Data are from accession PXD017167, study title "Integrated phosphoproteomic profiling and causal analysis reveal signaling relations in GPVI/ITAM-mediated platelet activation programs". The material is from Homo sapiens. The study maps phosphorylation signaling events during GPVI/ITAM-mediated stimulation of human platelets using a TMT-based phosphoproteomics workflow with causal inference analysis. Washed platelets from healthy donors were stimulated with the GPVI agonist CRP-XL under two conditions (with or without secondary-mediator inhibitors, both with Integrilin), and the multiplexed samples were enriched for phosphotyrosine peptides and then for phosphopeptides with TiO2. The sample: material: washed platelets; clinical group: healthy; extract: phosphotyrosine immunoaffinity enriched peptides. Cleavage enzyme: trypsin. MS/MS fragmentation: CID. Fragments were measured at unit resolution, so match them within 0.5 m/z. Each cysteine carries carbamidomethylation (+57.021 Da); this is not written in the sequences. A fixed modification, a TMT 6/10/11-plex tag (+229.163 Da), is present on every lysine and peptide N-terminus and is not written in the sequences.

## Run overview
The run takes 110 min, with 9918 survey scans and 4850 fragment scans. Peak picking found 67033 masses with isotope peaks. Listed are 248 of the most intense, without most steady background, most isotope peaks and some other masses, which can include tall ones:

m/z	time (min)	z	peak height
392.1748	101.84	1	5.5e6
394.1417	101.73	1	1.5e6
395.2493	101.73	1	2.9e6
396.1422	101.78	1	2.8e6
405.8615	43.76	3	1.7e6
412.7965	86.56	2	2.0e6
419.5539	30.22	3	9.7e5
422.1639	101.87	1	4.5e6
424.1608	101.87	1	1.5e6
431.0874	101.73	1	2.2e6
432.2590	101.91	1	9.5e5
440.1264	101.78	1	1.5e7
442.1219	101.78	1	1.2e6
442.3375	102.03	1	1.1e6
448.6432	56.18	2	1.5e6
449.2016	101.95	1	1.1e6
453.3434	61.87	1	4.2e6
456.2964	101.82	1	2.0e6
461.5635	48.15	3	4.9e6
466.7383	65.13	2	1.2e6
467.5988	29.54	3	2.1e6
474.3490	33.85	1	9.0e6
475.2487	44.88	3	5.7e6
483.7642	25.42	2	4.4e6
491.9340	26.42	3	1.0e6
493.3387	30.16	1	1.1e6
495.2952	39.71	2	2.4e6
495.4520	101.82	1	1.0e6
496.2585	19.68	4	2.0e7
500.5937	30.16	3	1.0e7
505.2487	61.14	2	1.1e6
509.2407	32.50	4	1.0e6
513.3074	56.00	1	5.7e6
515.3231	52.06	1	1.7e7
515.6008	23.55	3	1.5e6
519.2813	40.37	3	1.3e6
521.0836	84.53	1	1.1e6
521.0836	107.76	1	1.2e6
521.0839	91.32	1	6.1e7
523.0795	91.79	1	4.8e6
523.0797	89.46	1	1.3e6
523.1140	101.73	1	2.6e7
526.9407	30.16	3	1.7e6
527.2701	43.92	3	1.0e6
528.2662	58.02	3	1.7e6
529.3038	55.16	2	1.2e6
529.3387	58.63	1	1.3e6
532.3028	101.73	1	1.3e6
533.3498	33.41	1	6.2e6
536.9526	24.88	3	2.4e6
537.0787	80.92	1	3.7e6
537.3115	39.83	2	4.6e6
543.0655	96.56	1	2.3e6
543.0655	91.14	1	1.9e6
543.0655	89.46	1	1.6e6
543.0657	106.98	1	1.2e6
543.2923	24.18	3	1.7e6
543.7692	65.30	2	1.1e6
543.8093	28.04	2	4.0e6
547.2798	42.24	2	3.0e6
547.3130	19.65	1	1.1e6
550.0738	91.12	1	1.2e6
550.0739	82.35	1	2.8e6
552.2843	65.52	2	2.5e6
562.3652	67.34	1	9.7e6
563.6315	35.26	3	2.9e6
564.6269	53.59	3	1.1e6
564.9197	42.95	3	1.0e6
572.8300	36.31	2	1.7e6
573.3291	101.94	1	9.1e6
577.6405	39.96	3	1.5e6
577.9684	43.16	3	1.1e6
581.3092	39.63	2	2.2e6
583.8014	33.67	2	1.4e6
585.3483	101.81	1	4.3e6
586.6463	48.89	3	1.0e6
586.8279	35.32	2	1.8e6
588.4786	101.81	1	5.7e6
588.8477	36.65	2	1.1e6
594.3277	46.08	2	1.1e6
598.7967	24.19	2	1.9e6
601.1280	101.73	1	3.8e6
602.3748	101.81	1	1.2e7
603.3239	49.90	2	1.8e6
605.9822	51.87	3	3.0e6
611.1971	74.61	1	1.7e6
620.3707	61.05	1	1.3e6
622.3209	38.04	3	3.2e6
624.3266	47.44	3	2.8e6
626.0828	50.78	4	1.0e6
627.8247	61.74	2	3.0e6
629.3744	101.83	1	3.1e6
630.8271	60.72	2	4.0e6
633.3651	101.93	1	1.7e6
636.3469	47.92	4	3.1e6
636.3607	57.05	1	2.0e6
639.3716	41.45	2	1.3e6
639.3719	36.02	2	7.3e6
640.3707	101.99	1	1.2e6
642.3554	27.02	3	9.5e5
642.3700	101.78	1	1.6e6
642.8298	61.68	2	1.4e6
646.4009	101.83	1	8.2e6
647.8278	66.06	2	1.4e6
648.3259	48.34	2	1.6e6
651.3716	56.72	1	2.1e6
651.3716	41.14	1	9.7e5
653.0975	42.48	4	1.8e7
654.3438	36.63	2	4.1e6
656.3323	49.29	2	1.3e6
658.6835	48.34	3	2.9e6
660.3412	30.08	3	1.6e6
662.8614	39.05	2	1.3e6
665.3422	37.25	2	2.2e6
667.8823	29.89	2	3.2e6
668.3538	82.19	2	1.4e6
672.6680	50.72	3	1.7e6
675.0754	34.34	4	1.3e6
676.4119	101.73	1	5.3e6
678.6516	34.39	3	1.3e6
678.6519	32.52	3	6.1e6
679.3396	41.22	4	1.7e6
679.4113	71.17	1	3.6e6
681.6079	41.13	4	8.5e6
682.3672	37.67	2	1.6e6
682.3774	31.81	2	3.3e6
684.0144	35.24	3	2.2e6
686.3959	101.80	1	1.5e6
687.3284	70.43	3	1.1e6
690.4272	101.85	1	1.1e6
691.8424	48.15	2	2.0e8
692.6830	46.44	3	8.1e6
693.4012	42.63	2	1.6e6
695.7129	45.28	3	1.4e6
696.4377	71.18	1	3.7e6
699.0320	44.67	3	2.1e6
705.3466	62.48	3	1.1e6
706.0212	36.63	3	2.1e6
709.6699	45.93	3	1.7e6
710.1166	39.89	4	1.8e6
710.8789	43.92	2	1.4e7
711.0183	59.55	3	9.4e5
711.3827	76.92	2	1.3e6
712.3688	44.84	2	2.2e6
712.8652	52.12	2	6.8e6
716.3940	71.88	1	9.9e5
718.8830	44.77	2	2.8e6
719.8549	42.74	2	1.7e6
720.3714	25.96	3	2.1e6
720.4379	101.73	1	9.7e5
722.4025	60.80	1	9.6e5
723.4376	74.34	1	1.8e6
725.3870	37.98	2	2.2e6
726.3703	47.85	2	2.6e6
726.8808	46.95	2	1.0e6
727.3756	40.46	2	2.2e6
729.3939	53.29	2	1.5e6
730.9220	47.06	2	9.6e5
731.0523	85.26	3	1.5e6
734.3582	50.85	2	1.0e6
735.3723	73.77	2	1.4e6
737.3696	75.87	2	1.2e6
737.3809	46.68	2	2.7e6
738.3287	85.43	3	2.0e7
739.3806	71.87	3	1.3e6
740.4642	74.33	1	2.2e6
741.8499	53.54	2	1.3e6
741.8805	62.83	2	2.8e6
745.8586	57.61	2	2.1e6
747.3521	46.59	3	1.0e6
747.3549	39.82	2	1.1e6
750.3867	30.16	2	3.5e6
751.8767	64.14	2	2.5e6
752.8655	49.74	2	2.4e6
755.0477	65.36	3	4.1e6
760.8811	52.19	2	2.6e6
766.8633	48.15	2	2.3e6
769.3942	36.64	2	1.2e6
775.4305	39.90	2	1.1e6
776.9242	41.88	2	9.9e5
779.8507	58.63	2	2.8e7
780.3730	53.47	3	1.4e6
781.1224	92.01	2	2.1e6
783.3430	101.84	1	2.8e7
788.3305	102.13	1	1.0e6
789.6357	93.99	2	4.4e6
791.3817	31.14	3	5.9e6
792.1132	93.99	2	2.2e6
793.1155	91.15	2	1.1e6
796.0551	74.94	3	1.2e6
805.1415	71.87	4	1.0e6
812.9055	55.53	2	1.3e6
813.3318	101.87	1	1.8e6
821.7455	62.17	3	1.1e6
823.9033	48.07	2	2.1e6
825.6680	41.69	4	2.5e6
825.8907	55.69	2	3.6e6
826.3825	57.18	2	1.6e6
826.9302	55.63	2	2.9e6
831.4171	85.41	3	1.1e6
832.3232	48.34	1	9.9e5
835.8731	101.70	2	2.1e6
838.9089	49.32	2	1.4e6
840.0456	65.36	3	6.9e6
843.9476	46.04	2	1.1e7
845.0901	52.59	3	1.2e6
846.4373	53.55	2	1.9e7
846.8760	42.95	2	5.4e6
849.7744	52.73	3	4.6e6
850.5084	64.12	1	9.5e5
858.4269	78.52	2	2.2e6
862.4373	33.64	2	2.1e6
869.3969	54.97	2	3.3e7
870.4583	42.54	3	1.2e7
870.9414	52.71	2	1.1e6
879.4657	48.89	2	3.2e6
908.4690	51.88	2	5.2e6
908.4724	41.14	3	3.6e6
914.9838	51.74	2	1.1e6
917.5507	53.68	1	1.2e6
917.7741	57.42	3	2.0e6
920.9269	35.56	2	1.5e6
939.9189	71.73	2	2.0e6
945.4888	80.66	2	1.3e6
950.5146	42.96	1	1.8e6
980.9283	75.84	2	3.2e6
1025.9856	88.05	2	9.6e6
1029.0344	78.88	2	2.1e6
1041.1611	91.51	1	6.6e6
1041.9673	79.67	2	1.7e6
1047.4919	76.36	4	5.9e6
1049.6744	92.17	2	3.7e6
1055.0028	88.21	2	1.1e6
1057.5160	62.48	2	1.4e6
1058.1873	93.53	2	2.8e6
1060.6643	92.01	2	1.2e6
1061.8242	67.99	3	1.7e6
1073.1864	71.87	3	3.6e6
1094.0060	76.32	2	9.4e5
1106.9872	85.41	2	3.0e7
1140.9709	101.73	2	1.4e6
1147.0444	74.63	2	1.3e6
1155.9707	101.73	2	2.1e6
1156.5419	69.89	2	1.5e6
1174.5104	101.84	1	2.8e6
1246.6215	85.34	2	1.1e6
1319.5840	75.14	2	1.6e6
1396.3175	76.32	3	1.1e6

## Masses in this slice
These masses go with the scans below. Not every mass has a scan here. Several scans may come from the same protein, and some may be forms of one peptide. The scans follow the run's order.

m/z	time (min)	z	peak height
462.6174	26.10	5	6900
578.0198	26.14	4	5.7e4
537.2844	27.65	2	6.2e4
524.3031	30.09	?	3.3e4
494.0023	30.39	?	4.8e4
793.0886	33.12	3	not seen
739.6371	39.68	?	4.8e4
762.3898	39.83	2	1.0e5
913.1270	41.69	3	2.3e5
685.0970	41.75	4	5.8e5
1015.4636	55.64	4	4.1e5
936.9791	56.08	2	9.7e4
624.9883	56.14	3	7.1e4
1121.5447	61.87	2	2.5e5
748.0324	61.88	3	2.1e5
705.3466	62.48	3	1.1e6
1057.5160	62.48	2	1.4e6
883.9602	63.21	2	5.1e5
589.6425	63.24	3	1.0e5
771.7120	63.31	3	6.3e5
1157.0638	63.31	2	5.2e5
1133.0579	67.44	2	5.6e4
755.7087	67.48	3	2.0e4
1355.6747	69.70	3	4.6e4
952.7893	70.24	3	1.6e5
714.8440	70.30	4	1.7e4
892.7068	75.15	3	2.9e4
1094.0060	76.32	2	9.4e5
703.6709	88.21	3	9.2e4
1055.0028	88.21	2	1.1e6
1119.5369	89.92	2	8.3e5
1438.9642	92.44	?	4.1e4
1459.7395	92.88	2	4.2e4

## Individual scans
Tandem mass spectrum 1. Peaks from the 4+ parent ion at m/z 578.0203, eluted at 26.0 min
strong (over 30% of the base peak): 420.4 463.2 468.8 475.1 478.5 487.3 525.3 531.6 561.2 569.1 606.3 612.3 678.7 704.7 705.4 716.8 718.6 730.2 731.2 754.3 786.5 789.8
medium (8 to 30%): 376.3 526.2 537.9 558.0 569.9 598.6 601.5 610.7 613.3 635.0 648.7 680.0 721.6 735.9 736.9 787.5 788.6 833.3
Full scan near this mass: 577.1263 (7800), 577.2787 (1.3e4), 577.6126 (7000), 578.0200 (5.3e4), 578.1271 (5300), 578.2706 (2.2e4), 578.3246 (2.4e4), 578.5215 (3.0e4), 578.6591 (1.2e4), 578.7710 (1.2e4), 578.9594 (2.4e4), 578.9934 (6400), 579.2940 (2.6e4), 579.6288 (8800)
Call: HYAHTDCPGHADY[Phospho]VK (confidence 99%)
From: Elongation factor Tu, mitochondrial (TUFM, P49411)
Identified fragments: 376.3 = y1+; 420.4 = b5++; 475.1 = y2+; 558.0 = b7++; 598.6 = y8++; 601.5 = b3+; 606.3 = b8++; 635.0 = b9++; 678.7 = y9++; 718.6 = y3+; 735.9 = y10++; 786.5 = y11++; 833.3 = y4+

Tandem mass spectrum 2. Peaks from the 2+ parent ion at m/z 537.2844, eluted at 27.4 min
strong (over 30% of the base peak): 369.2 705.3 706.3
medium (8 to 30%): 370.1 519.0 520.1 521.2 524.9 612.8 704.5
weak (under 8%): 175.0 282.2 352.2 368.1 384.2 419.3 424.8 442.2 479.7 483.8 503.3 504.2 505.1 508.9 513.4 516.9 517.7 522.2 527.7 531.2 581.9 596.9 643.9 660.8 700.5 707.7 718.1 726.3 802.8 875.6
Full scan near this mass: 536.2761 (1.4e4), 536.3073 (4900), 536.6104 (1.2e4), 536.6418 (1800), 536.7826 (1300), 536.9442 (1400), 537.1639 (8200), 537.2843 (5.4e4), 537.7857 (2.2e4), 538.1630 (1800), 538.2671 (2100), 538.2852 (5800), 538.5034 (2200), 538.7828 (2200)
Call: AASMDPPR (confidence 35%); or anything else (confidence 65%)
From: Inverted formin-2 (INF2, Q27J81), if the peptide is right
Identified fragments: 175.0 = y1+; 369.2 = y3+; 370.1 = y3+ 13C; 705.3 = b5+; 706.3 = b5+ 13C

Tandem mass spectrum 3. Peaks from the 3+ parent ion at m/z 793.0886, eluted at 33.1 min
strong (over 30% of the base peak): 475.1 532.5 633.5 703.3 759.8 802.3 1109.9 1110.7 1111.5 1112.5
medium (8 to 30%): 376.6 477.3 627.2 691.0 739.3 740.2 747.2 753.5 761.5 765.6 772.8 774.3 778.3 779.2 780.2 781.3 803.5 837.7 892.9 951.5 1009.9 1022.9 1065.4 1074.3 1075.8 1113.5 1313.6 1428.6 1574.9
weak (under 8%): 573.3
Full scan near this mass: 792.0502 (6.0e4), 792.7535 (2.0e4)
Call: SQEEVPPDSDDNKTK via the M+1 peak (confidence 99%)
From: Inverted formin-2 (INF2, Q27J81)
Identified fragments: 475.1 = y4++; 477.3 = y2+; 532.5 = y5++; 633.5 = y7++; 691.0 = y8++; 703.3 = b4+; 739.3 = y9++; 802.3 = b5+; 803.5 = b5+ 13C; 837.7 = y11++; 892.9 = y12-H2O++; 1111.5 = b8+; 1112.5 = b8+ 13C; 1313.6 = b10+; 1428.6 = b11+; 1574.9 = y10+

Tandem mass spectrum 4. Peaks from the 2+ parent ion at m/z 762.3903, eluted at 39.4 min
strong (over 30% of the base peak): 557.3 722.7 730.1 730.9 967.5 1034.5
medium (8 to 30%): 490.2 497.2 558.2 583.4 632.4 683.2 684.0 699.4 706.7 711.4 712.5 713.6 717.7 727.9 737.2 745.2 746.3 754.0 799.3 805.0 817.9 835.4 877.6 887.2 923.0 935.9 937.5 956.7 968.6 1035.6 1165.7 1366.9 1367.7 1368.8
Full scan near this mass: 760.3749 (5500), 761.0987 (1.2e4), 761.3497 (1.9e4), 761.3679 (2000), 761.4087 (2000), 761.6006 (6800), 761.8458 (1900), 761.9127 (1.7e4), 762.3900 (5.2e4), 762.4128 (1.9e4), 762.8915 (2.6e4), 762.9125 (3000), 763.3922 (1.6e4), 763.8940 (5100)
Call: EMPPGPEPPTSR (confidence 90%)
From: Docking protein 3 (DOK3, Q7L591)
Identified fragments: 490.2 = b2+; 557.3 = y5+; 558.2 = y5+ 13C; 583.4 = y11++; 937.5 = y9+; 967.5 = b7+; 968.6 = b7+ 13C; 1034.5 = y10+; 1035.6 = y10+ 13C; 1165.7 = y11+

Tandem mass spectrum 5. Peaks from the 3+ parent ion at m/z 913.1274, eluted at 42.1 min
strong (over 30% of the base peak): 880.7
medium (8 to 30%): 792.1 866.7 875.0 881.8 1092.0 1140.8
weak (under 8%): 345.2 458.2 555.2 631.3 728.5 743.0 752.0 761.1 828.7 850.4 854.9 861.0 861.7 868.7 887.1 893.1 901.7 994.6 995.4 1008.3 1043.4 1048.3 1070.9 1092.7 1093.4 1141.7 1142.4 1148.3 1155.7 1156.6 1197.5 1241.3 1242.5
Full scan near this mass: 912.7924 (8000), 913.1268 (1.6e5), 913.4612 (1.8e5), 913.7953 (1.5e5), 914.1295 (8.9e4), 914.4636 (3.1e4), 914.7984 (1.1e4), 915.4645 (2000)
Call: DLPPPPPPDRPY[Phospho]SVGAESRPQR (confidence 65%); or DLPPPPPPDRPYSVGAES[Phospho]RPQR (confidence 15%); or DLPPPPPPDRPYS[Phospho]VGAESRPQR (confidence 10%)
The fragments leave the site open.
From: E3 ubiquitin-protein ligase CBL (CBL, P22681)
Identified fragments (best match): 345.2 = b1+; 458.2 = b2+; 555.2 = b3+; 728.5 = y19+++; 792.1 = y13++; 861.0 = b13-H2O++; 1043.4 = y18++; 1048.3 = b17++; 1092.0 = y19++ or b18++; 1140.8 = y20++; 1155.7 = b9+; 1156.6 = b9+ 13C

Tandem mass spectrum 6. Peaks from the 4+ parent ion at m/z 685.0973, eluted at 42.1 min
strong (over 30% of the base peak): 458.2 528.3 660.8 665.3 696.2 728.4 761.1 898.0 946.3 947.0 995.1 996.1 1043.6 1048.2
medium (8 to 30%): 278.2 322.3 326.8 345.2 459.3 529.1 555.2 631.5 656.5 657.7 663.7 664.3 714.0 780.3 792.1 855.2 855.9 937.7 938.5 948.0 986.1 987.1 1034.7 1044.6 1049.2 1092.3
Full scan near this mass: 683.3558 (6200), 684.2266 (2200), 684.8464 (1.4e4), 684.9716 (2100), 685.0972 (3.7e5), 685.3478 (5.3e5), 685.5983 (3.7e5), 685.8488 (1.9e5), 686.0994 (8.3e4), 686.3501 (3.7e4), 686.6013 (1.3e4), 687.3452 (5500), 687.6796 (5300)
Call: DLPPPPPPDRPY[Phospho]SVGAESRPQR (confidence 95%)
From: E3 ubiquitin-protein ligase CBL (CBL, P22681)
Identified fragments: 322.3 = y5++; 326.8 = b4++; 345.2 = b1+; 458.2 = b2+; 459.3 = b2+ 13C; 528.3 = y13+++; 555.2 = b3+; 631.5 = y16+++; 656.5 = b10++ or y11-H2O++; 663.7 = y17+++; 665.3 = y11++; 696.2 = y18+++ or b11-H2O++; 714.0 = y12++; 728.4 = y19+++; 761.1 = y20+++; 780.3 = b19+++; 792.1 = y13++; 855.2 = b21+++; 898.0 = y15++; 946.3 = y16++; 986.1 = y17-H2O++; 995.1 = y17++; 1043.6 = y18++; 1048.2 = b17++; 1092.3 = y19++

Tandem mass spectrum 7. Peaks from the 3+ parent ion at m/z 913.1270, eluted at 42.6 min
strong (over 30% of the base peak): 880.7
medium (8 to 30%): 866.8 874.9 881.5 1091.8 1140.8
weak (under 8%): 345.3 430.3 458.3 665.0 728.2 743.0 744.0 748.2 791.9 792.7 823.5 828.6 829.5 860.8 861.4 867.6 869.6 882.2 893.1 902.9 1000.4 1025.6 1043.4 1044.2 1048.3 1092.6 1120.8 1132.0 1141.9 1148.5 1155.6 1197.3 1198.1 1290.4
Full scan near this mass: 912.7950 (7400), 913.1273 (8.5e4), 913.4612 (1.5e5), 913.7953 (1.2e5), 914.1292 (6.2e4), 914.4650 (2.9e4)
Same neutral mass as scan 6, at another charge and at about the same time. Shared peaks include scan 6's b2+, b17++ and y13++.
Call: DLPPPPPPDRPY[Phospho]SVGAESRPQR (confidence 60%); or DLPPPPPPDRPYS[Phospho]VGAESRPQR (confidence 15%); or DLPPPPPPDRPYSVGAES[Phospho]RPQR (confidence 10%)
The fragments leave the site open.
From: E3 ubiquitin-protein ligase CBL (CBL, P22681)
Identified fragments (best match): 458.3 = b2+; 791.9 = y13++; 828.6 = b6-H2O+; 829.5 = b6-H2O+ 13C; 1048.3 = b17++; 1091.8 = b18++; 1140.8 = y20++; 1197.3 = y21++

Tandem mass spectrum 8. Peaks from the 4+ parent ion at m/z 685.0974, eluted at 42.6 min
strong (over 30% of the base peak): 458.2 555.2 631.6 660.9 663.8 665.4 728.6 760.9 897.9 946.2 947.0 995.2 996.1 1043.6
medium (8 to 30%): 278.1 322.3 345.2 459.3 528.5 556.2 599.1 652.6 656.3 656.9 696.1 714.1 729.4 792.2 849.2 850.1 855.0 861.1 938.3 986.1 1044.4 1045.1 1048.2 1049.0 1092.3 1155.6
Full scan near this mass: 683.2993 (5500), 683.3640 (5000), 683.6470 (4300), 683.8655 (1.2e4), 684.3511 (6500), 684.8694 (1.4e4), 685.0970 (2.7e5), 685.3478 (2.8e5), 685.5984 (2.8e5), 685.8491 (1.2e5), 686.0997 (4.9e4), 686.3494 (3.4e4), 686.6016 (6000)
Same precursor as scan 6. Recurring here: scan 6's y16++, y16+++, y17++, y17+++, y18++, y19++, y19+++ and y20+++.
Call: DLPPPPPPDRPY[Phospho]SVGAESRPQR (confidence 95%)
From: E3 ubiquitin-protein ligase CBL (CBL, P22681)
Identified fragments: 322.3 = y5++; 345.2 = b1+; 458.2 = b2+; 459.3 = b2+ 13C; 528.5 = y13+++; 555.2 = b3+; 599.1 = y15+++; 631.6 = y16+++; 652.6 = b4+; 656.3 = y11-H2O++ or b10++; 663.8 = y17+++; 665.4 = y11++; 696.1 = b11-H2O++ or y18+++; 714.1 = y12++; 728.6 = y19+++; 760.9 = y20+++; 792.2 = y13++; 861.1 = b13-H2O++; 897.9 = y15++; 946.2 = y16++; 986.1 = y17-H2O++; 995.2 = y17++; 1043.6 = y18++; 1048.2 = b17++; 1092.3 = y19++; 1155.6 = b9+

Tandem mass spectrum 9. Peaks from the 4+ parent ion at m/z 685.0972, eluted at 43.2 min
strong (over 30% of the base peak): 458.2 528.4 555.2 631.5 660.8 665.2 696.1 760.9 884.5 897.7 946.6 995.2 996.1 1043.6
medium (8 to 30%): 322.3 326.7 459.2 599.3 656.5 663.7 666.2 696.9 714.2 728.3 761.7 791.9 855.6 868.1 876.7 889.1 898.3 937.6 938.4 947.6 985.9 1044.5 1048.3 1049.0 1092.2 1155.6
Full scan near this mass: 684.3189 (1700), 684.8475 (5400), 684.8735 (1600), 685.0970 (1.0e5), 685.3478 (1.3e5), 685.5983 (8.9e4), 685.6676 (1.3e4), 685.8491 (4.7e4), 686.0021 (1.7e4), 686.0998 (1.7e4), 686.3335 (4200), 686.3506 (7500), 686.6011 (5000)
Same precursor as scan 6. The peaks in common include scan 6's y15++, y16++, y16+++, y17++, y17+++, y18++, y19++ and y20+++.
Call: DLPPPPPPDRPY[Phospho]SVGAESRPQR (confidence 95%)
From: E3 ubiquitin-protein ligase CBL (CBL, P22681)
Identified fragments: 322.3 = y5++; 326.7 = b4++; 458.2 = b2+; 459.2 = b2+ 13C; 528.4 = y13+++; 555.2 = b3+; 599.3 = y15+++; 631.5 = y16+++; 656.5 = b10++ or y11-H2O++; 663.7 = y17+++; 665.2 = y11++; 696.1 = y18+++ or b11-H2O++; 714.2 = y12++; 760.9 = y20+++; 791.9 = y13++; 889.1 = y15-H2O++; 897.7 = y15++; 937.6 = y16-H2O++; 946.6 = y16++; 985.9 = y17-H2O++; 995.2 = y17++; 1043.6 = y18++; 1048.3 = b17++; 1092.2 = y19++; 1155.6 = b9+

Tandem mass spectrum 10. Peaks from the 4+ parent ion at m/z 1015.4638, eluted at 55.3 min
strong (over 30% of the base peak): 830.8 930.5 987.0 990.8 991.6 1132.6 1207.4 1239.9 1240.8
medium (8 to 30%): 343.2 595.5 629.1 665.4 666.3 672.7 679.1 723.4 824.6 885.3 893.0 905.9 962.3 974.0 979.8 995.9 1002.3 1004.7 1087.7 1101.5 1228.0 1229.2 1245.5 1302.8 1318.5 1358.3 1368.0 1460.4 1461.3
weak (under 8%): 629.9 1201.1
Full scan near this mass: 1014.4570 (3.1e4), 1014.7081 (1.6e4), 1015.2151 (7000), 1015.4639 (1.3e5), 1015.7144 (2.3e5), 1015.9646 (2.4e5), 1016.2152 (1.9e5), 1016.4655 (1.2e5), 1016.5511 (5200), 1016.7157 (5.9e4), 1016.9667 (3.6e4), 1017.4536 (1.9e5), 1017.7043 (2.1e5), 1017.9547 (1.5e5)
Call: LPPGEQCEGEEDTEY[Phospho]MTPSSRPLRPLDTSQSSR (confidence 55%); or LPPGEQCEGEEDTEYMT[Phospho]PSSRPLRPLDTSQSSR (confidence 15%); or LPPGEQCEGEEDT[Phospho]EYMTPSSRPLRPLDTSQSSR (confidence 5%); or anything else (confidence 25%)
The fragments leave the site open.
From: E3 ubiquitin-protein ligase CBL (CBL, P22681), if the peptide is right
Identified fragments (best match): 343.2 = b1+; 595.5 = y16+++; 665.4 = y6+; 679.1 = y12++; 723.4 = b5+; 830.8 = y21+++; 974.0 = y25+++; 990.8 = y9+; 1132.6 = b27+++; 1207.4 = y31+++; 1239.9 = y32+++; 1245.5 = y21++; 1302.8 = y22++; 1358.3 = y23-H2O++; 1460.4 = y25++

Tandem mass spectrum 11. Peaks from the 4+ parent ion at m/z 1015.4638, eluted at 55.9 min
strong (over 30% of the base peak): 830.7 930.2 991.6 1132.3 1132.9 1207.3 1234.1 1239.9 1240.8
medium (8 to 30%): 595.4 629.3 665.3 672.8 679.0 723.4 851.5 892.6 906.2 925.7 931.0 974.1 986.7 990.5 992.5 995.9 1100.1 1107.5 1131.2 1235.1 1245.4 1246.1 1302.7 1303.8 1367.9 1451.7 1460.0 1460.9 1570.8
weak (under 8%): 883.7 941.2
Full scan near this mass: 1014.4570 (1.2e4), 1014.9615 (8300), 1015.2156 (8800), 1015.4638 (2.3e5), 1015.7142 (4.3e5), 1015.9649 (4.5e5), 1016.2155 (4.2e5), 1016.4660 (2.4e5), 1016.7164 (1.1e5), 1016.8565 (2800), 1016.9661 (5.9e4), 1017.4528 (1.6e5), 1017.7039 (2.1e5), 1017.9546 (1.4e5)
Call: LPPGEQCEGEEDTEY[Phospho]MTPSSRPLRPLDTSQSSR (confidence 65%); or LPPGEQCEGEEDTEYMT[Phospho]PSSRPLRPLDTSQSSR (confidence 15%); or anything else (confidence 20%)
The fragments leave the site open.
From: E3 ubiquitin-protein ligase CBL (CBL, P22681), if the peptide is right
Identified fragments (best match): 595.4 = y16+++; 629.3 = y17+++; 665.3 = y6+; 672.8 = y18+++; 679.0 = y12++; 723.4 = b5+; 830.7 = y21+++; 851.5 = b6+; 892.6 = y16++; 974.1 = y25+++; 990.5 = y9+; 1132.3 = b27+++; 1207.3 = y31+++; 1239.9 = y32+++; 1245.4 = y21++; 1302.7 = y22++; 1460.0 = y25++; 1570.8 = b12+

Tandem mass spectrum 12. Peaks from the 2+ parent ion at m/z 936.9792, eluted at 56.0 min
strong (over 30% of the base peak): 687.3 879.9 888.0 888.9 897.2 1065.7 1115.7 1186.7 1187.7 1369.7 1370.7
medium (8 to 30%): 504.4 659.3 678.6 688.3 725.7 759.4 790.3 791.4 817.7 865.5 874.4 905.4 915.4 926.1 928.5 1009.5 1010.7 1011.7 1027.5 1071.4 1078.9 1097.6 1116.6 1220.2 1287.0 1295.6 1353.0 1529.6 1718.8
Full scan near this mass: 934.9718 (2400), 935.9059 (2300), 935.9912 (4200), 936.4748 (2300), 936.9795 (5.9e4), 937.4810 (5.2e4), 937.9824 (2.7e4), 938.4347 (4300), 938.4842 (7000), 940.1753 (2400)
Call: DY[Phospho]VAPTANLDQK (confidence 90%)
From: Staphylococcal nuclease domain-containing protein 1 (SND1, Q7KZF4)
Identified fragments: 504.4 = y2+; 659.3 = a3+; 687.3 = b3+; 688.3 = b3+ 13C; 1009.5 = b7-H2O+; 1027.5 = b7+; 1097.6 = y8-H2O+; 1115.7 = y8+; 1116.6 = y8+ 13C; 1186.7 = y9+; 1187.7 = y9+ 13C; 1369.7 = b10+; 1370.7 = b10+ 13C

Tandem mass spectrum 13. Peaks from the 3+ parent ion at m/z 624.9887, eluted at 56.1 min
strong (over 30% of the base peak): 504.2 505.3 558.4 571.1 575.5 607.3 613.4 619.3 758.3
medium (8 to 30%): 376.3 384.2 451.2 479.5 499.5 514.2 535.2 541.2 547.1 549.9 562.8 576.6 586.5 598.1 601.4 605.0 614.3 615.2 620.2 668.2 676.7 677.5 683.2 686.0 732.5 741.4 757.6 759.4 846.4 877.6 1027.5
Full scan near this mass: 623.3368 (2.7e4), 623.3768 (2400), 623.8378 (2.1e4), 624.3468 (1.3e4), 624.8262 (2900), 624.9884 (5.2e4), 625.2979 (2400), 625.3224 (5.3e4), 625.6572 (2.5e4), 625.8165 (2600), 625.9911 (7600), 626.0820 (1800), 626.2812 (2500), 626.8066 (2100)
Call: DY[Phospho]VAPTANLDQK (confidence 98%)
From: Staphylococcal nuclease domain-containing protein 1 (SND1, Q7KZF4)
Identified fragments: 376.3 = y1+; 504.2 = y2+; 505.3 = b7-H2O++; 514.2 = b7++; 558.4 = y8++; 571.1 = b8++; 601.4 = y3-H2O+; 732.5 = y4+; 758.3 = b4+; 759.4 = b4+ 13C; 846.4 = y5+; 1027.5 = b7+

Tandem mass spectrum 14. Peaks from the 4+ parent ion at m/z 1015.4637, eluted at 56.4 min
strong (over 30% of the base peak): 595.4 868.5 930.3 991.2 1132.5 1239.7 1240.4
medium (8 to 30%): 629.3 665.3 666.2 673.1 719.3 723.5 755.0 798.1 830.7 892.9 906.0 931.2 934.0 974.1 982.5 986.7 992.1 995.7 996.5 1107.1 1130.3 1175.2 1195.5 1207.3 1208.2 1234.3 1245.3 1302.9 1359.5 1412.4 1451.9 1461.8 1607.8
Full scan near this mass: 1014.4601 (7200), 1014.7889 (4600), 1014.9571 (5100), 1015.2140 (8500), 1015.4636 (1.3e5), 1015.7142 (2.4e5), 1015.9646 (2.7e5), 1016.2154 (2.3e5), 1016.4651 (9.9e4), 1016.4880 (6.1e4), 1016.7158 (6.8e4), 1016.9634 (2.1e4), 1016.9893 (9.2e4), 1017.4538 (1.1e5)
Call: LPPGEQCEGEEDTEYMT[Phospho]PSSRPLRPLDTSQSSR (confidence 50%); or LPPGEQCEGEEDTEY[Phospho]MTPSSRPLRPLDTSQSSR (confidence 20%); or anything else (confidence 30%)
The fragments leave the site open.
From: E3 ubiquitin-protein ligase CBL (CBL, P22681), if the peptide is right
Identified fragments (best match): 595.4 = y16+++; 665.3 = y6+; 666.2 = y6+ 13C; 723.5 = b5+; 830.7 = y21+++; 892.9 = y16++; 934.0 = y17-H3PO4++; 974.1 = y25+++ or y17-H2O++; 991.2 = precursor-H3PO4++++; 1130.3 = y19++; 1132.5 = b27+++; 1175.2 = y30+++; 1239.7 = y32+++; 1245.3 = y21++; 1302.9 = y22++ or b21-H3PO4++

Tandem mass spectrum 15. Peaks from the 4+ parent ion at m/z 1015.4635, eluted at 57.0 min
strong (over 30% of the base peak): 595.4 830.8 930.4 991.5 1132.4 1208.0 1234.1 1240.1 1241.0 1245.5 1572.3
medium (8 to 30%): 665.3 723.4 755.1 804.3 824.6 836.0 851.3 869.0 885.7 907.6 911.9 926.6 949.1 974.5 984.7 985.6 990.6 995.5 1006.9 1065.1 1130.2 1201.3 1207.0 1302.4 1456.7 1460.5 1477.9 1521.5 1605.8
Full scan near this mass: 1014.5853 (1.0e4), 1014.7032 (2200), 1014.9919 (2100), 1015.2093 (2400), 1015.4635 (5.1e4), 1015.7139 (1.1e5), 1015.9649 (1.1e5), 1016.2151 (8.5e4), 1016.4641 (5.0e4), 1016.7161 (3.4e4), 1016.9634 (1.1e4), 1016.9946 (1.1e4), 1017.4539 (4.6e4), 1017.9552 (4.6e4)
Call: LPPGEQCEGEEDTEY[Phospho]MTPSSRPLRPLDTSQSSR (confidence 65%); or LPPGEQCEGEEDTEYMT[Phospho]PSSRPLRPLDTSQSSR (confidence 15%); or anything else (confidence 20%)
The fragments leave the site open.
From: E3 ubiquitin-protein ligase CBL (CBL, P22681), if the peptide is right
Identified fragments (best match): 595.4 = y16+++; 665.3 = y6+; 723.4 = b5+; 830.8 = y21+++; 851.3 = b6+; 869.0 = y22+++; 911.9 = y23+++; 990.6 = y9+; 1130.2 = y19++; 1132.4 = b27+++; 1245.5 = y21++; 1302.4 = y22++; 1460.5 = y25++

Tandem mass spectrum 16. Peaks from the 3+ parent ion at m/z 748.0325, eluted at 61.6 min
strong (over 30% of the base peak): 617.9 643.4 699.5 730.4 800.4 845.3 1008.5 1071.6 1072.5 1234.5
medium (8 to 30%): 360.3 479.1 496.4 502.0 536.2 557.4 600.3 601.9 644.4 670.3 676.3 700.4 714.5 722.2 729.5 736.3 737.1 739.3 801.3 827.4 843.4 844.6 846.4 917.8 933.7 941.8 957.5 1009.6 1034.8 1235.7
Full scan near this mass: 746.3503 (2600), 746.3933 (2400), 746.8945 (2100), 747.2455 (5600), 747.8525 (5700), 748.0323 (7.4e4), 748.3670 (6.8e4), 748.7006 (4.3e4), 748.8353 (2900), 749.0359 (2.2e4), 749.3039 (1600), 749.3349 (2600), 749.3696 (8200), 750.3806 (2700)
Call: QELNELDYYDSPSVNAR (confidence 99%)
From: Alpha-actinin-1 (ACTN1, P12814)
Identified fragments: 360.3 = y3+; 600.3 = b3+; 617.9 = b8++; 643.4 = y6+; 644.4 = y6+ 13C; 699.5 = b9++; 714.5 = b4+; 730.4 = y7+; 800.4 = b11++; 827.4 = y8-H2O+; 843.4 = b5+; 845.3 = y8+; 846.4 = y8+ 13C; 1008.5 = y9+; 1009.6 = y9+ 13C; 1034.8 = b16++; 1071.6 = b7+; 1072.5 = b7+ 13C; 1234.5 = b8+

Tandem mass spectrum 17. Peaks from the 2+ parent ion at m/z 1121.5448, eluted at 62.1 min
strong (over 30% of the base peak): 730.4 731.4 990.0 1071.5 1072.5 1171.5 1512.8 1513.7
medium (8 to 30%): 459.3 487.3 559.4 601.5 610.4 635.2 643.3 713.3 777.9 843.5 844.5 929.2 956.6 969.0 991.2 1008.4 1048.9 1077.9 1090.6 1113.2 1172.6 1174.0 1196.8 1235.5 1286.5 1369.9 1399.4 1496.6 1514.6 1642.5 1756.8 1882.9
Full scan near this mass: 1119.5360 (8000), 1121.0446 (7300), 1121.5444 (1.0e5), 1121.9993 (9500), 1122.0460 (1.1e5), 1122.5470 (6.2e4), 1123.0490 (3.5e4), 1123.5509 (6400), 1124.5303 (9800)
Same neutral mass as scan 16, in a different charge state and at about the same time. Recurring here: that scan's b5+, b7+, y6+, y7+ and y9+.
Call: QELNELDYYDSPSVNAR (confidence 99%)
From: Alpha-actinin-1 (ACTN1, P12814)
Identified fragments: 459.3 = y4+ or a2+; 487.3 = b2+; 643.3 = y6+; 713.3 = y7-NH3+; 730.4 = y7+; 731.4 = y7+ 13C; 843.5 = b5+; 844.5 = b5+ 13C; 956.6 = b6+; 1008.4 = y9+; 1071.5 = b7+; 1072.5 = b7+ 13C; 1171.5 = y10+; 1172.6 = y10+ 13C; 1286.5 = y11+; 1512.8 = b10+; 1513.7 = b10+ 13C; 1882.9 = b14+

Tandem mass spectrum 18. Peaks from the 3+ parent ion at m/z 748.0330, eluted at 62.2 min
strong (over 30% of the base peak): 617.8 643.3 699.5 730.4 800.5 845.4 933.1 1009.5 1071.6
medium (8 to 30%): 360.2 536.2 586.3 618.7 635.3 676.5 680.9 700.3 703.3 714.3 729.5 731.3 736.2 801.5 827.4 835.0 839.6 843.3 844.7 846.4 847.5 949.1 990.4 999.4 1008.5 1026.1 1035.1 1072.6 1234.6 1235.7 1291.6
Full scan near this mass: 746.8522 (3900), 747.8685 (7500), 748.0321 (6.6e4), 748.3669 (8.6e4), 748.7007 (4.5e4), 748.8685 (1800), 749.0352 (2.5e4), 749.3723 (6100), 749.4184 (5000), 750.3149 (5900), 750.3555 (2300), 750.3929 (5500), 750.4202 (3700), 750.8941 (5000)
The same precursor as scan 16. The peaks in common include scan 16's b8++, b9++, b11++, y3+, y6+, y7+, y8+ and y9+.
Call: QELNELDYYDSPSVNAR (confidence 99%)
From: Alpha-actinin-1 (ACTN1, P12814)
Identified fragments: 360.2 = y3+; 586.3 = y10++; 617.8 = b8++; 635.3 = y11-NH3++ or y11-H2O++; 643.3 = y6+; 699.5 = b9++; 714.3 = b4+; 730.4 = y7+; 731.3 = y7+ 13C; 800.5 = b11++; 827.4 = y8-H2O+; 843.3 = b5+; 845.4 = y8+; 846.4 = y8+ 13C; 933.1 = b14-H2O++; 999.4 = b15++; 1008.5 = y9+; 1071.6 = b7+; 1072.6 = b7+ 13C; 1234.6 = b8+

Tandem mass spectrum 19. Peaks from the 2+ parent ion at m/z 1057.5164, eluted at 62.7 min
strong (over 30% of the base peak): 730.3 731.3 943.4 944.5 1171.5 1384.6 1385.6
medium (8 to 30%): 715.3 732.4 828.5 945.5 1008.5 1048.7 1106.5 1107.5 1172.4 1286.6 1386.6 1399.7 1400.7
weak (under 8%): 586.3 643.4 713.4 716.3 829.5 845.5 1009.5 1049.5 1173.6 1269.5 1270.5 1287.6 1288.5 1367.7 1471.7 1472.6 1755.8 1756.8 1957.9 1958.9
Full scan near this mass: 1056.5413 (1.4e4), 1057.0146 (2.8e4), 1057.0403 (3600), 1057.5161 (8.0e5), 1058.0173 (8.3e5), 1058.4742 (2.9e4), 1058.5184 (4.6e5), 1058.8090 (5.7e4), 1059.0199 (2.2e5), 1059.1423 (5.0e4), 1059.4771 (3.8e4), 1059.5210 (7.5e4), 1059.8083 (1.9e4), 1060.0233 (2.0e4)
Compared with scan 17, this peptide measures about 128.06 Da lighter. Recurring here: scan 17's y6+, y7+, y9+, y10+ and y11+. Shifted by that mass: scan 17's b5+ to 715.3 (b4+ here), b6+ to 828.5 (b5+ here), b7+ to 943.4 (b6+ here), b10+ to 1384.6 (b9+ here).
Call: ELNELDYYDSPSVNAR (confidence 99%)
From: Alpha-actinin-1 (ACTN1, P12814)
Identified fragments: 586.3 = b3+; 643.4 = y6+; 713.4 = y7-NH3+; 715.3 = b4+; 716.3 = b4+ 13C; 730.3 = y7+; 731.3 = y7+ 13C; 828.5 = b5+; 829.5 = b5+ 13C; 845.5 = y8+; 943.4 = b6+; 944.5 = b6+ 13C; 1008.5 = y9+; 1009.5 = y9+ 13C; 1048.7 = precursor-H2O++; 1106.5 = b7+; 1107.5 = b7+ 13C; 1171.5 = y10+; 1172.4 = y10+ 13C; 1286.6 = y11+; 1287.6 = y11+ 13C; 1367.7 = b9-NH3+; 1384.6 = b9+; 1385.6 = b9+ 13C; 1399.7 = y12+; 1400.7 = y12+ 13C; 1471.7 = b10+; 1472.6 = b10+ 13C; 1755.8 = y15+; 1756.8 = y15+ 13C

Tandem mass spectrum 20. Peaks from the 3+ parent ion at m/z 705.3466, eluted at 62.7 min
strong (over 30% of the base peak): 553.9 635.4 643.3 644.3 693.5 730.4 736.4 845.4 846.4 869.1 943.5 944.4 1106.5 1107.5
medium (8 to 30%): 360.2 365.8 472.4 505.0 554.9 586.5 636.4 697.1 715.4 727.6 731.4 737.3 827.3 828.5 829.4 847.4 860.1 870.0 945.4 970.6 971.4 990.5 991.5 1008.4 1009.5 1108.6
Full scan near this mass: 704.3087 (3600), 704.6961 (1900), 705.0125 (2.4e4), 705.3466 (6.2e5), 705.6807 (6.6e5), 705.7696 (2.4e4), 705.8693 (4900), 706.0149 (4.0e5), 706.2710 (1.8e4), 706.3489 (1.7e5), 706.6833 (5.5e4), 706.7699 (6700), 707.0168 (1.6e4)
The same neutral mass as scan 19, at another charge and at about the same time. The peaks in common include scan 19's b4+, b6+, b7+, y6+, y7+, y8+ and y9+.
Call: ELNELDYYDSPSVNAR (confidence 99%)
From: Alpha-actinin-1 (ACTN1, P12814)
Identified fragments: 360.2 = y3+; 365.8 = y7++; 472.4 = b2+; 505.0 = y9++; 553.9 = b7++; 586.5 = y10++; 635.4 = b8++; 643.3 = y6+; 644.3 = y6+ 13C; 715.4 = b4+; 727.6 = b10-H2O++; 730.4 = y7+; 731.4 = y7+ 13C; 736.4 = b10++; 828.5 = b5+ or b12++; 845.4 = y8+; 846.4 = y8+ 13C; 869.1 = b13-H2O++; 943.5 = b6+; 944.4 = b6+ 13C; 970.6 = b15++; 990.5 = y9-H2O+; 1008.4 = y9+; 1009.5 = y9+ 13C; 1106.5 = b7+; 1107.5 = b7+ 13C

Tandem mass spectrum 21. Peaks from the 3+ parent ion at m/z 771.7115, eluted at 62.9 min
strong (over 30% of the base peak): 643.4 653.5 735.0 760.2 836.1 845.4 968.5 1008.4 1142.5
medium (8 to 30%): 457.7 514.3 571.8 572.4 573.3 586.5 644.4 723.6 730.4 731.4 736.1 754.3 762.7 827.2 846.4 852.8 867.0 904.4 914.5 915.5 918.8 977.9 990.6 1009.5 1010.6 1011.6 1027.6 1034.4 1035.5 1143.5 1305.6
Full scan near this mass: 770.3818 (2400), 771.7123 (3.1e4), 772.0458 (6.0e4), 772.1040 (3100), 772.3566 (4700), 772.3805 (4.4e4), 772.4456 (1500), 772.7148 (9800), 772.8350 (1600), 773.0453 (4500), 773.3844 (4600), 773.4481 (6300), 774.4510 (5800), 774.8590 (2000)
Against scan 18, this peptide measures about 71.04 Da heavier. Shared peaks include that scan's y6+, y7+, y8+, y9+ and y10++. Shifted by that mass, divided by the ion's charge: that scan's b5+ to 914.5 (b6+ here), b7+ to 1142.5 (b8+ here), b8+ to 1305.6 (b9+ here), b8++ to 653.5 (b9++ here), b9++ to 735.0 (b10++ here).
Call: AQELNELDYYDSPSVNAR (confidence 90%)
From: Alpha-actinin-1 (ACTN1, P12814)
Identified fragments: 586.5 = y10++; 643.4 = y6+; 644.4 = y6+ 13C; 653.5 = b9++; 730.4 = y7+; 735.0 = b10++; 836.1 = b12++; 845.4 = y8+; 846.4 = y8+ 13C; 914.5 = b6+; 968.5 = b15-H2O++; 977.9 = b15++; 1008.4 = y9+; 1027.6 = b7+; 1034.4 = b16++; 1142.5 = b8+; 1143.5 = b8+ 13C; 1305.6 = b9+

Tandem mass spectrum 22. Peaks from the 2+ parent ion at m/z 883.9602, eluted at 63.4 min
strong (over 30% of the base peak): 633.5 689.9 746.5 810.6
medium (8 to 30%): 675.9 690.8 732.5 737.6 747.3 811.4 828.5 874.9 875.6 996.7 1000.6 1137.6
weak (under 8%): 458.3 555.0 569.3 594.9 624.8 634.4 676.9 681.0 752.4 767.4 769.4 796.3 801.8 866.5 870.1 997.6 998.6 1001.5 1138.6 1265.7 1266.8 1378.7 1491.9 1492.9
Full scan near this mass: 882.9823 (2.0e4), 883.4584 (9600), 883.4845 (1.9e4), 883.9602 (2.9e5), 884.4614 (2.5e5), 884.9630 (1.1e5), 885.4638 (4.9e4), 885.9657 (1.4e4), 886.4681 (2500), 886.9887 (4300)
Call: IDQLEGDHQLIQE (confidence 99%)
From: Alpha-actinin-1 (ACTN1, P12814)
Identified fragments: 458.3 = b2+; 569.3 = b3-NH3+; 633.5 = b9++; 689.9 = b10++; 737.6 = b11-H2O++; 746.5 = b11++; 767.4 = y6+; 810.6 = b12++ or b5-H2O+; 828.5 = b5+; 874.9 = precursor-H2O++; 1000.6 = b7+; 1001.5 = b7+ 13C; 1137.6 = b8+; 1138.6 = b8+ 13C; 1265.7 = b9+; 1266.8 = b9+ 13C; 1378.7 = b10+; 1491.9 = b11+; 1492.9 = b11+ 13C

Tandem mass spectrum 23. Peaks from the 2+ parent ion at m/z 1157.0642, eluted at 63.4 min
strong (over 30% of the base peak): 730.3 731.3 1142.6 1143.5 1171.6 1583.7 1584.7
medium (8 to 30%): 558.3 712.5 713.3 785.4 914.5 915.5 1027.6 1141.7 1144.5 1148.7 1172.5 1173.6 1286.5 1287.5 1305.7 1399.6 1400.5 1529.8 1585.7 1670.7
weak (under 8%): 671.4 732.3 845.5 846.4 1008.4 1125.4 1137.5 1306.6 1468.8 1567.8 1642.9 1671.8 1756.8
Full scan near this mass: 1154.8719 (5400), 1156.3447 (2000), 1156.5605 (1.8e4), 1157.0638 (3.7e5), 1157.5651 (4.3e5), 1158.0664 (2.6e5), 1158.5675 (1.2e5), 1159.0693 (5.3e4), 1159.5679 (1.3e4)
The same neutral mass as scan 21, at another charge. Shared peaks include that scan's b6+, b7+, b8+, b9+, y7+, y8+ and y9+.
Call: AQELNELDYYDSPSVNAR (confidence 99%)
From: Alpha-actinin-1 (ACTN1, P12814)
Identified fragments: 558.3 = b3+; 671.4 = b4+; 730.3 = y7+; 731.3 = y7+ 13C; 785.4 = b5+; 845.5 = y8+; 914.5 = b6+; 1008.4 = y9+; 1027.6 = b7+; 1125.4 = b8-NH3+; 1142.6 = b8+; 1143.5 = b8+ 13C; 1171.6 = y10+; 1172.5 = y10+ 13C; 1286.5 = y11+; 1305.7 = b9+; 1306.6 = b9+ 13C; 1399.6 = y12+; 1468.8 = b10+; 1583.7 = b11+; 1584.7 = b11+ 13C; 1670.7 = b12+; 1671.8 = b12+ 13C

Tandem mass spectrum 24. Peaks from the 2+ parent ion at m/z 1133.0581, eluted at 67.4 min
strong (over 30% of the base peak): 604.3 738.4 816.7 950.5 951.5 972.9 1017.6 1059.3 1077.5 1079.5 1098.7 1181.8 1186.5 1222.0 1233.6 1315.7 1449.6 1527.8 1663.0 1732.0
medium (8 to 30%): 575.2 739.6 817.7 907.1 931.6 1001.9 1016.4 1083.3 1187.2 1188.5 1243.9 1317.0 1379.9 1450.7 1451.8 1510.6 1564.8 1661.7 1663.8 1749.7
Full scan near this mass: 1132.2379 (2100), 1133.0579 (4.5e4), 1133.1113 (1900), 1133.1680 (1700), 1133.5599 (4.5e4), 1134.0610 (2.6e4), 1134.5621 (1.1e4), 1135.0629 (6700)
Call: SLSSPDAEAVEPDFSSIER (confidence 90%)
From: Inverted formin-2 (INF2, Q27J81)
Identified fragments: 604.3 = b4+; 738.4 = y6+; 950.5 = y8+; 951.5 = y8+ 13C; 1016.4 = b8+; 1079.5 = y9+; 1186.5 = b10+; 1315.7 = b11+; 1449.6 = y13+; 1450.7 = y13+ 13C; 1527.8 = b13+; 1564.8 = y14+; 1661.7 = y15+

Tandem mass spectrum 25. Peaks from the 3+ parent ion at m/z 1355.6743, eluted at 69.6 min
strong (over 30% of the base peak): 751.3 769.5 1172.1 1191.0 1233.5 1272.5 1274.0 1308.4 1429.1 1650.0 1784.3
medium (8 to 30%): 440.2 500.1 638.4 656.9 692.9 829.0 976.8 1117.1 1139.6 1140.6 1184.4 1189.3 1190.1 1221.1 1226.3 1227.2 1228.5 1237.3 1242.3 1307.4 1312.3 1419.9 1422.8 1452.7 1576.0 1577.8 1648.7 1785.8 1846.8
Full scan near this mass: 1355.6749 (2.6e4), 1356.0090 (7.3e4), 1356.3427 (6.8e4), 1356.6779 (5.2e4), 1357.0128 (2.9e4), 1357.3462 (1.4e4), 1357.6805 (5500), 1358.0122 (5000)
Call: no peptide assigned

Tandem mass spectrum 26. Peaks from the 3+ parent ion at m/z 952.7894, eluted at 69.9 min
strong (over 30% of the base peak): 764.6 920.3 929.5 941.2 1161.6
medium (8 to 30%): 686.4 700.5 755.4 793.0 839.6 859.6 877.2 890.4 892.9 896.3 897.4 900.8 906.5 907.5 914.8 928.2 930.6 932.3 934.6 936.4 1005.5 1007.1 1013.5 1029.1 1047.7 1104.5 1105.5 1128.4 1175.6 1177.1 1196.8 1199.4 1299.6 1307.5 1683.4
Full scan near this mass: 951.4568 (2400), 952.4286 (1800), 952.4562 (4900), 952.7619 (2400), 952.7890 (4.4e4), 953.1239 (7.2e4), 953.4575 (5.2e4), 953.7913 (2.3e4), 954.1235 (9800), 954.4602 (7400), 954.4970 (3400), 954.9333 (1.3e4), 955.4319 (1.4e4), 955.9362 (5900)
Call: DDGMEEVVGHTQGPLDGSLY[Phospho]AK (confidence 85%); or DDGMEEVVGHTQGPLDGS[Phospho]LYAK (confidence 10%)
The fragments leave the site open.
From: Tensin-1 (TNS1, Q9HBL0)
Identified fragments (best match): 700.5 = b11++; 755.4 = b12-H2O++; 764.6 = b12++; 793.0 = b13++; 839.6 = y13-H2O++; 877.2 = y14++; 890.4 = y5+; 906.5 = b6+; 907.5 = b6+ 13C; 929.5 = y6-H2O+; 930.6 = y6-H2O+ 13C; 1005.5 = b7+; 1104.5 = b8+; 1161.6 = b9+; 1175.6 = y8+; 1199.4 = y20++

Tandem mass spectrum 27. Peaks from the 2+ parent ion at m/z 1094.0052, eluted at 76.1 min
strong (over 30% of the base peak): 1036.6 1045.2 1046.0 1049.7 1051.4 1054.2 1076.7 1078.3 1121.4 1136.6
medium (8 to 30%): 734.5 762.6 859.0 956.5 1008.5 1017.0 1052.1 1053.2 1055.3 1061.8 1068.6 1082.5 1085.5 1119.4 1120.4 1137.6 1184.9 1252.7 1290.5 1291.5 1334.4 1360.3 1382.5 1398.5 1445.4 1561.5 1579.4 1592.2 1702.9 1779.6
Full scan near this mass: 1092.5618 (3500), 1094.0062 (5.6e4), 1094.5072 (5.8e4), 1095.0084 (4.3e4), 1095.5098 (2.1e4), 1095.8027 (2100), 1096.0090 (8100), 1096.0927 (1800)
Call: DY[Phospho]SNFDQEFLNEK (confidence 70%); or DYS[Phospho]NFDQEFLNEK (confidence 20%)
The fragments leave the site open.
From: Protein kinase C delta type (PRKCD, Q05655)
Identified fragments (best match): 1008.5 = y6+; 1051.4 = b6+; 1136.6 = y7+; 1137.6 = y7+ 13C; 1290.5 = b8-H2O+; 1398.5 = y9+

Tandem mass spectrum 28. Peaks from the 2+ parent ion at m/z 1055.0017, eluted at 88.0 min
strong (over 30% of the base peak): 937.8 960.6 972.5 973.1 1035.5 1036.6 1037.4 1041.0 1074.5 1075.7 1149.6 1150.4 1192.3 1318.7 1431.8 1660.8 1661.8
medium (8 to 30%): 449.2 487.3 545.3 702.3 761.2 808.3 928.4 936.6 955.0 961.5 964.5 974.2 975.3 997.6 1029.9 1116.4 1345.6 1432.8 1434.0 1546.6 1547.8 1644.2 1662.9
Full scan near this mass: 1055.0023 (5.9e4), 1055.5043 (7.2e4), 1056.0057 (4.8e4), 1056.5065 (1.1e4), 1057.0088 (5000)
Call: SAVDGTAENPFLDNPDAF (confidence 90%)
From: Pleckstrin (PLEK, P08567)
Identified fragments: 449.2 = y4+; 487.3 = b3+; 545.3 = y5-H2O+; 960.6 = b8+; 961.5 = b8+ 13C; 1035.5 = y9+; 1074.5 = b9+; 1149.6 = y10+; 1318.7 = b11+; 1431.8 = b12+; 1432.8 = b12+ 13C; 1660.8 = b14+; 1661.8 = b14+ 13C

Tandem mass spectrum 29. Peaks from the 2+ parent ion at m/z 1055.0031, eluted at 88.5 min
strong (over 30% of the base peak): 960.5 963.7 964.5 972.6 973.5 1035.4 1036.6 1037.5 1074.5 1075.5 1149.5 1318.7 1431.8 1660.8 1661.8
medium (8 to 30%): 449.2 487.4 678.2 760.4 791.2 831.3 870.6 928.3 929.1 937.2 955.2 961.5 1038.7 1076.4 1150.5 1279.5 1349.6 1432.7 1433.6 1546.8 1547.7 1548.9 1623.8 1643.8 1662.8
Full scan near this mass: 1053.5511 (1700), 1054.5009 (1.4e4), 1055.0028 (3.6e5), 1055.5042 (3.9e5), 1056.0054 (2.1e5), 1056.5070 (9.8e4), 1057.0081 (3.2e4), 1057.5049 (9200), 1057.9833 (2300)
Same precursor as scan 28. Shared peaks include that scan's b8+, b9+, b11+, b12+, b14+, y4+, y9+ and y10+.
Call: SAVDGTAENPFLDNPDAF (confidence 99%)
From: Pleckstrin (PLEK, P08567)
Identified fragments: 449.2 = y4+; 487.4 = b3+; 678.2 = y6+; 760.4 = b6+; 791.2 = y7+; 960.5 = b8+; 961.5 = b8+ 13C; 1035.4 = y9+; 1074.5 = b9+; 1075.5 = b9+ 13C; 1149.5 = y10+; 1150.5 = y10+ 13C; 1318.7 = b11+; 1349.6 = y12+; 1431.8 = b12+; 1546.8 = b13+; 1547.7 = b13+ 13C; 1643.8 = b14-NH3+; 1660.8 = b14+; 1661.8 = b14+ 13C

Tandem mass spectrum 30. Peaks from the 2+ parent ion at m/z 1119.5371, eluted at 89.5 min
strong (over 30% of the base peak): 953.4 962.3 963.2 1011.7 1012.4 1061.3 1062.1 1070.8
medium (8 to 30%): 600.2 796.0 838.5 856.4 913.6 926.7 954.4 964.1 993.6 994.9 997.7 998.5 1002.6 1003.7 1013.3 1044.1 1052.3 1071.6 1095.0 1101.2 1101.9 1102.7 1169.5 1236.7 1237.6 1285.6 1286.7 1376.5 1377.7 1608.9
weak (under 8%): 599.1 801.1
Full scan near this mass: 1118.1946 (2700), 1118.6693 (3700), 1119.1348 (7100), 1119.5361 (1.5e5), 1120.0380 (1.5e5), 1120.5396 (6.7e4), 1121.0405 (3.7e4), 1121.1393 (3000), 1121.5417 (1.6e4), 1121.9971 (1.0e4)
Call: RLST[Phospho]ADPADASTIY[Phospho]AVVV (confidence 15%); or RLS[Phospho]TADPADASTIY[Phospho]AVVV (confidence 15%); or RLST[Phospho]ADPADAST[Phospho]IYAVVV (confidence 15%); or RLS[Phospho]TADPADAST[Phospho]IYAVVV (confidence 15%); or anything else (confidence 40%)
The fragments leave the site open.
From: Megakaryocyte and platelet inhibitory receptor G6b (MPIG6B, O95866), if the peptide is right
Identified fragments (best match): 838.5 = b5+; 926.7 = b14++; 953.4 = b6+; 954.4 = b6+ 13C; 962.3 = b15++ or b16-H3PO4++; 1002.6 = y9+; 1011.7 = b16++; 1061.3 = b17++; 1070.8 = precursor-H3PO4++; 1236.7 = b9+; 1237.6 = b9+ 13C; 1285.6 = y12+; 1286.7 = y12+ 13C; 1377.7 = b11-NH3+; 1608.9 = b13+

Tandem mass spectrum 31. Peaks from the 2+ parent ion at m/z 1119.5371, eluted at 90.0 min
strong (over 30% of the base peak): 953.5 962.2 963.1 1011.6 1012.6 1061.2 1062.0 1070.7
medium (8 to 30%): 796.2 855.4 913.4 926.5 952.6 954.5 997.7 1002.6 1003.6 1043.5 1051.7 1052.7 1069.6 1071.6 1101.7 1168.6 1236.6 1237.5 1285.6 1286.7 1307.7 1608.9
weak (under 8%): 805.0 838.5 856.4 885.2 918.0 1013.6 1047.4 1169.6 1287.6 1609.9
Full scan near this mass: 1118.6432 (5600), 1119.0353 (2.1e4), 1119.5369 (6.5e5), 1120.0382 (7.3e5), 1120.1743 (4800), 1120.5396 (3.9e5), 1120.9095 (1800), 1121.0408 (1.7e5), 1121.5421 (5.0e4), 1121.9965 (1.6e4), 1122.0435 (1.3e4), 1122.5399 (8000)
Call: RLST[Phospho]ADPADASTIY[Phospho]AVVV (confidence 45%); or RLS[Phospho]TADPADASTIY[Phospho]AVVV (confidence 35%); or RLST[Phospho]ADPADAST[Phospho]IYAVVV (confidence 5%); or RLS[Phospho]TADPADAST[Phospho]IYAVVV (confidence 5%)
The fragments leave the site open.
From: Megakaryocyte and platelet inhibitory receptor G6b (MPIG6B, O95866)
Identified fragments (best match): 805.0 = b13++; 838.5 = b5+; 855.4 = b6-H3PO4+; 856.4 = b6-H3PO4+ 13C; 913.4 = y8-H2O+ or b15-H3PO4++; 926.5 = b14++; 952.6 = b7-H3PO4+; 953.5 = b6+; 954.5 = b6+ 13C; 962.2 = b15++ or b16-H3PO4++; 1002.6 = y9+; 1003.6 = y9+ 13C; 1011.6 = b16++; 1061.2 = b17++; 1070.7 = precursor-H3PO4++; 1236.6 = b9+; 1237.5 = b9+ 13C; 1285.6 = y12+; 1286.7 = y12+ 13C; 1307.7 = b10+; 1608.9 = b13+; 1609.9 = b13+ 13C

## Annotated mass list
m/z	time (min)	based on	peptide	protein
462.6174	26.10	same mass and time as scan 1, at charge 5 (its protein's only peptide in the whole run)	HYAHTDCPGHADY[Phospho]VK	TUFM (rests on one peptide)
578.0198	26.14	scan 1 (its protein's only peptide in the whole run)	HYAHTDCPGHADY[Phospho]VK	TUFM (rests on one peptide)
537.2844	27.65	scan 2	AASMDPPR (only a guess)	INF2, if the peptide is right
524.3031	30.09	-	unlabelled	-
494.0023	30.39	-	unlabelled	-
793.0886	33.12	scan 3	SQEEVPPDSDDNKTK via the M+1 peak	INF2
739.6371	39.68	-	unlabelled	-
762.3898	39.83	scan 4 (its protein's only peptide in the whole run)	EMPPGPEPPTSR	DOK3 (rests on one peptide)
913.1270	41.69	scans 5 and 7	DLPPPPPPDRPY[Phospho]SVGAESRPQR (site uncertain)	CBL
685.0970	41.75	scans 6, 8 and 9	DLPPPPPPDRPY[Phospho]SVGAESRPQR	CBL
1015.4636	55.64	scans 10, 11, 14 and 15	LPPGEQCEGEEDTEY[Phospho]MTPSSRPLRPLDTSQSSR (uncertain)	CBL, if the peptide is right
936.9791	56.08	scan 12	DY[Phospho]VAPTANLDQK	SND1
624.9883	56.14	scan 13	DY[Phospho]VAPTANLDQK	SND1
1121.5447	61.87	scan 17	QELNELDYYDSPSVNAR	ACTN1
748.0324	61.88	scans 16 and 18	QELNELDYYDSPSVNAR	ACTN1
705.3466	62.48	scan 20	ELNELDYYDSPSVNAR	ACTN1
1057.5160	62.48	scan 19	ELNELDYYDSPSVNAR	ACTN1
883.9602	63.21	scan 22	IDQLEGDHQLIQE	ACTN1
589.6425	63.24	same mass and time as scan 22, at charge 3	IDQLEGDHQLIQE	ACTN1
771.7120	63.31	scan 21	AQELNELDYYDSPSVNAR	ACTN1
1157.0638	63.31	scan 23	AQELNELDYYDSPSVNAR	ACTN1
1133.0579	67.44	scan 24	SLSSPDAEAVEPDFSSIER	INF2
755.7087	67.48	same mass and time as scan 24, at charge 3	SLSSPDAEAVEPDFSSIER	INF2
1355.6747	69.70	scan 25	unlabelled	-
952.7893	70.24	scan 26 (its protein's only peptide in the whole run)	DDGMEEVVGHTQGPLDGSLY[Phospho]AK (site uncertain)	TNS1 (rests on one peptide)
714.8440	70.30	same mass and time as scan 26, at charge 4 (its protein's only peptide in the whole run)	DDGMEEVVGHTQGPLDGSLY[Phospho]AK (site uncertain)	TNS1 (rests on one peptide)
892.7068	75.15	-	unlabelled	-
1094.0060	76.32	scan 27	DY[Phospho]SNFDQEFLNEK (site uncertain)	PRKCD
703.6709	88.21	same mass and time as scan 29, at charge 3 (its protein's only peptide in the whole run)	SAVDGTAENPFLDNPDAF	PLEK (rests on one peptide)
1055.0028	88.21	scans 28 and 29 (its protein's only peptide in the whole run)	SAVDGTAENPFLDNPDAF	PLEK (rests on one peptide)
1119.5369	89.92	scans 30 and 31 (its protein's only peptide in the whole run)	RLST[Phospho]ADPADASTIY[Phospho]AVVV (site uncertain)	MPIG6B (rests on one peptide)
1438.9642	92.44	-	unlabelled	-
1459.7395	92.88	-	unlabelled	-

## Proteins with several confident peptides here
- Scans 3 and 24: 2 peptides of Inverted formin-2 (INF2, Q27J81). These scans cover residues 586-604 and 1229-1243 of its 1249 residues. Scan 2 may belong here too.
- Scans 16, 17, 18, 19, 20, 21, 22 and 23: 4 peptides of Alpha-actinin-1 (ACTN1, P12814). These scans cover residues 458-475 and 685-697 of its 892 residues.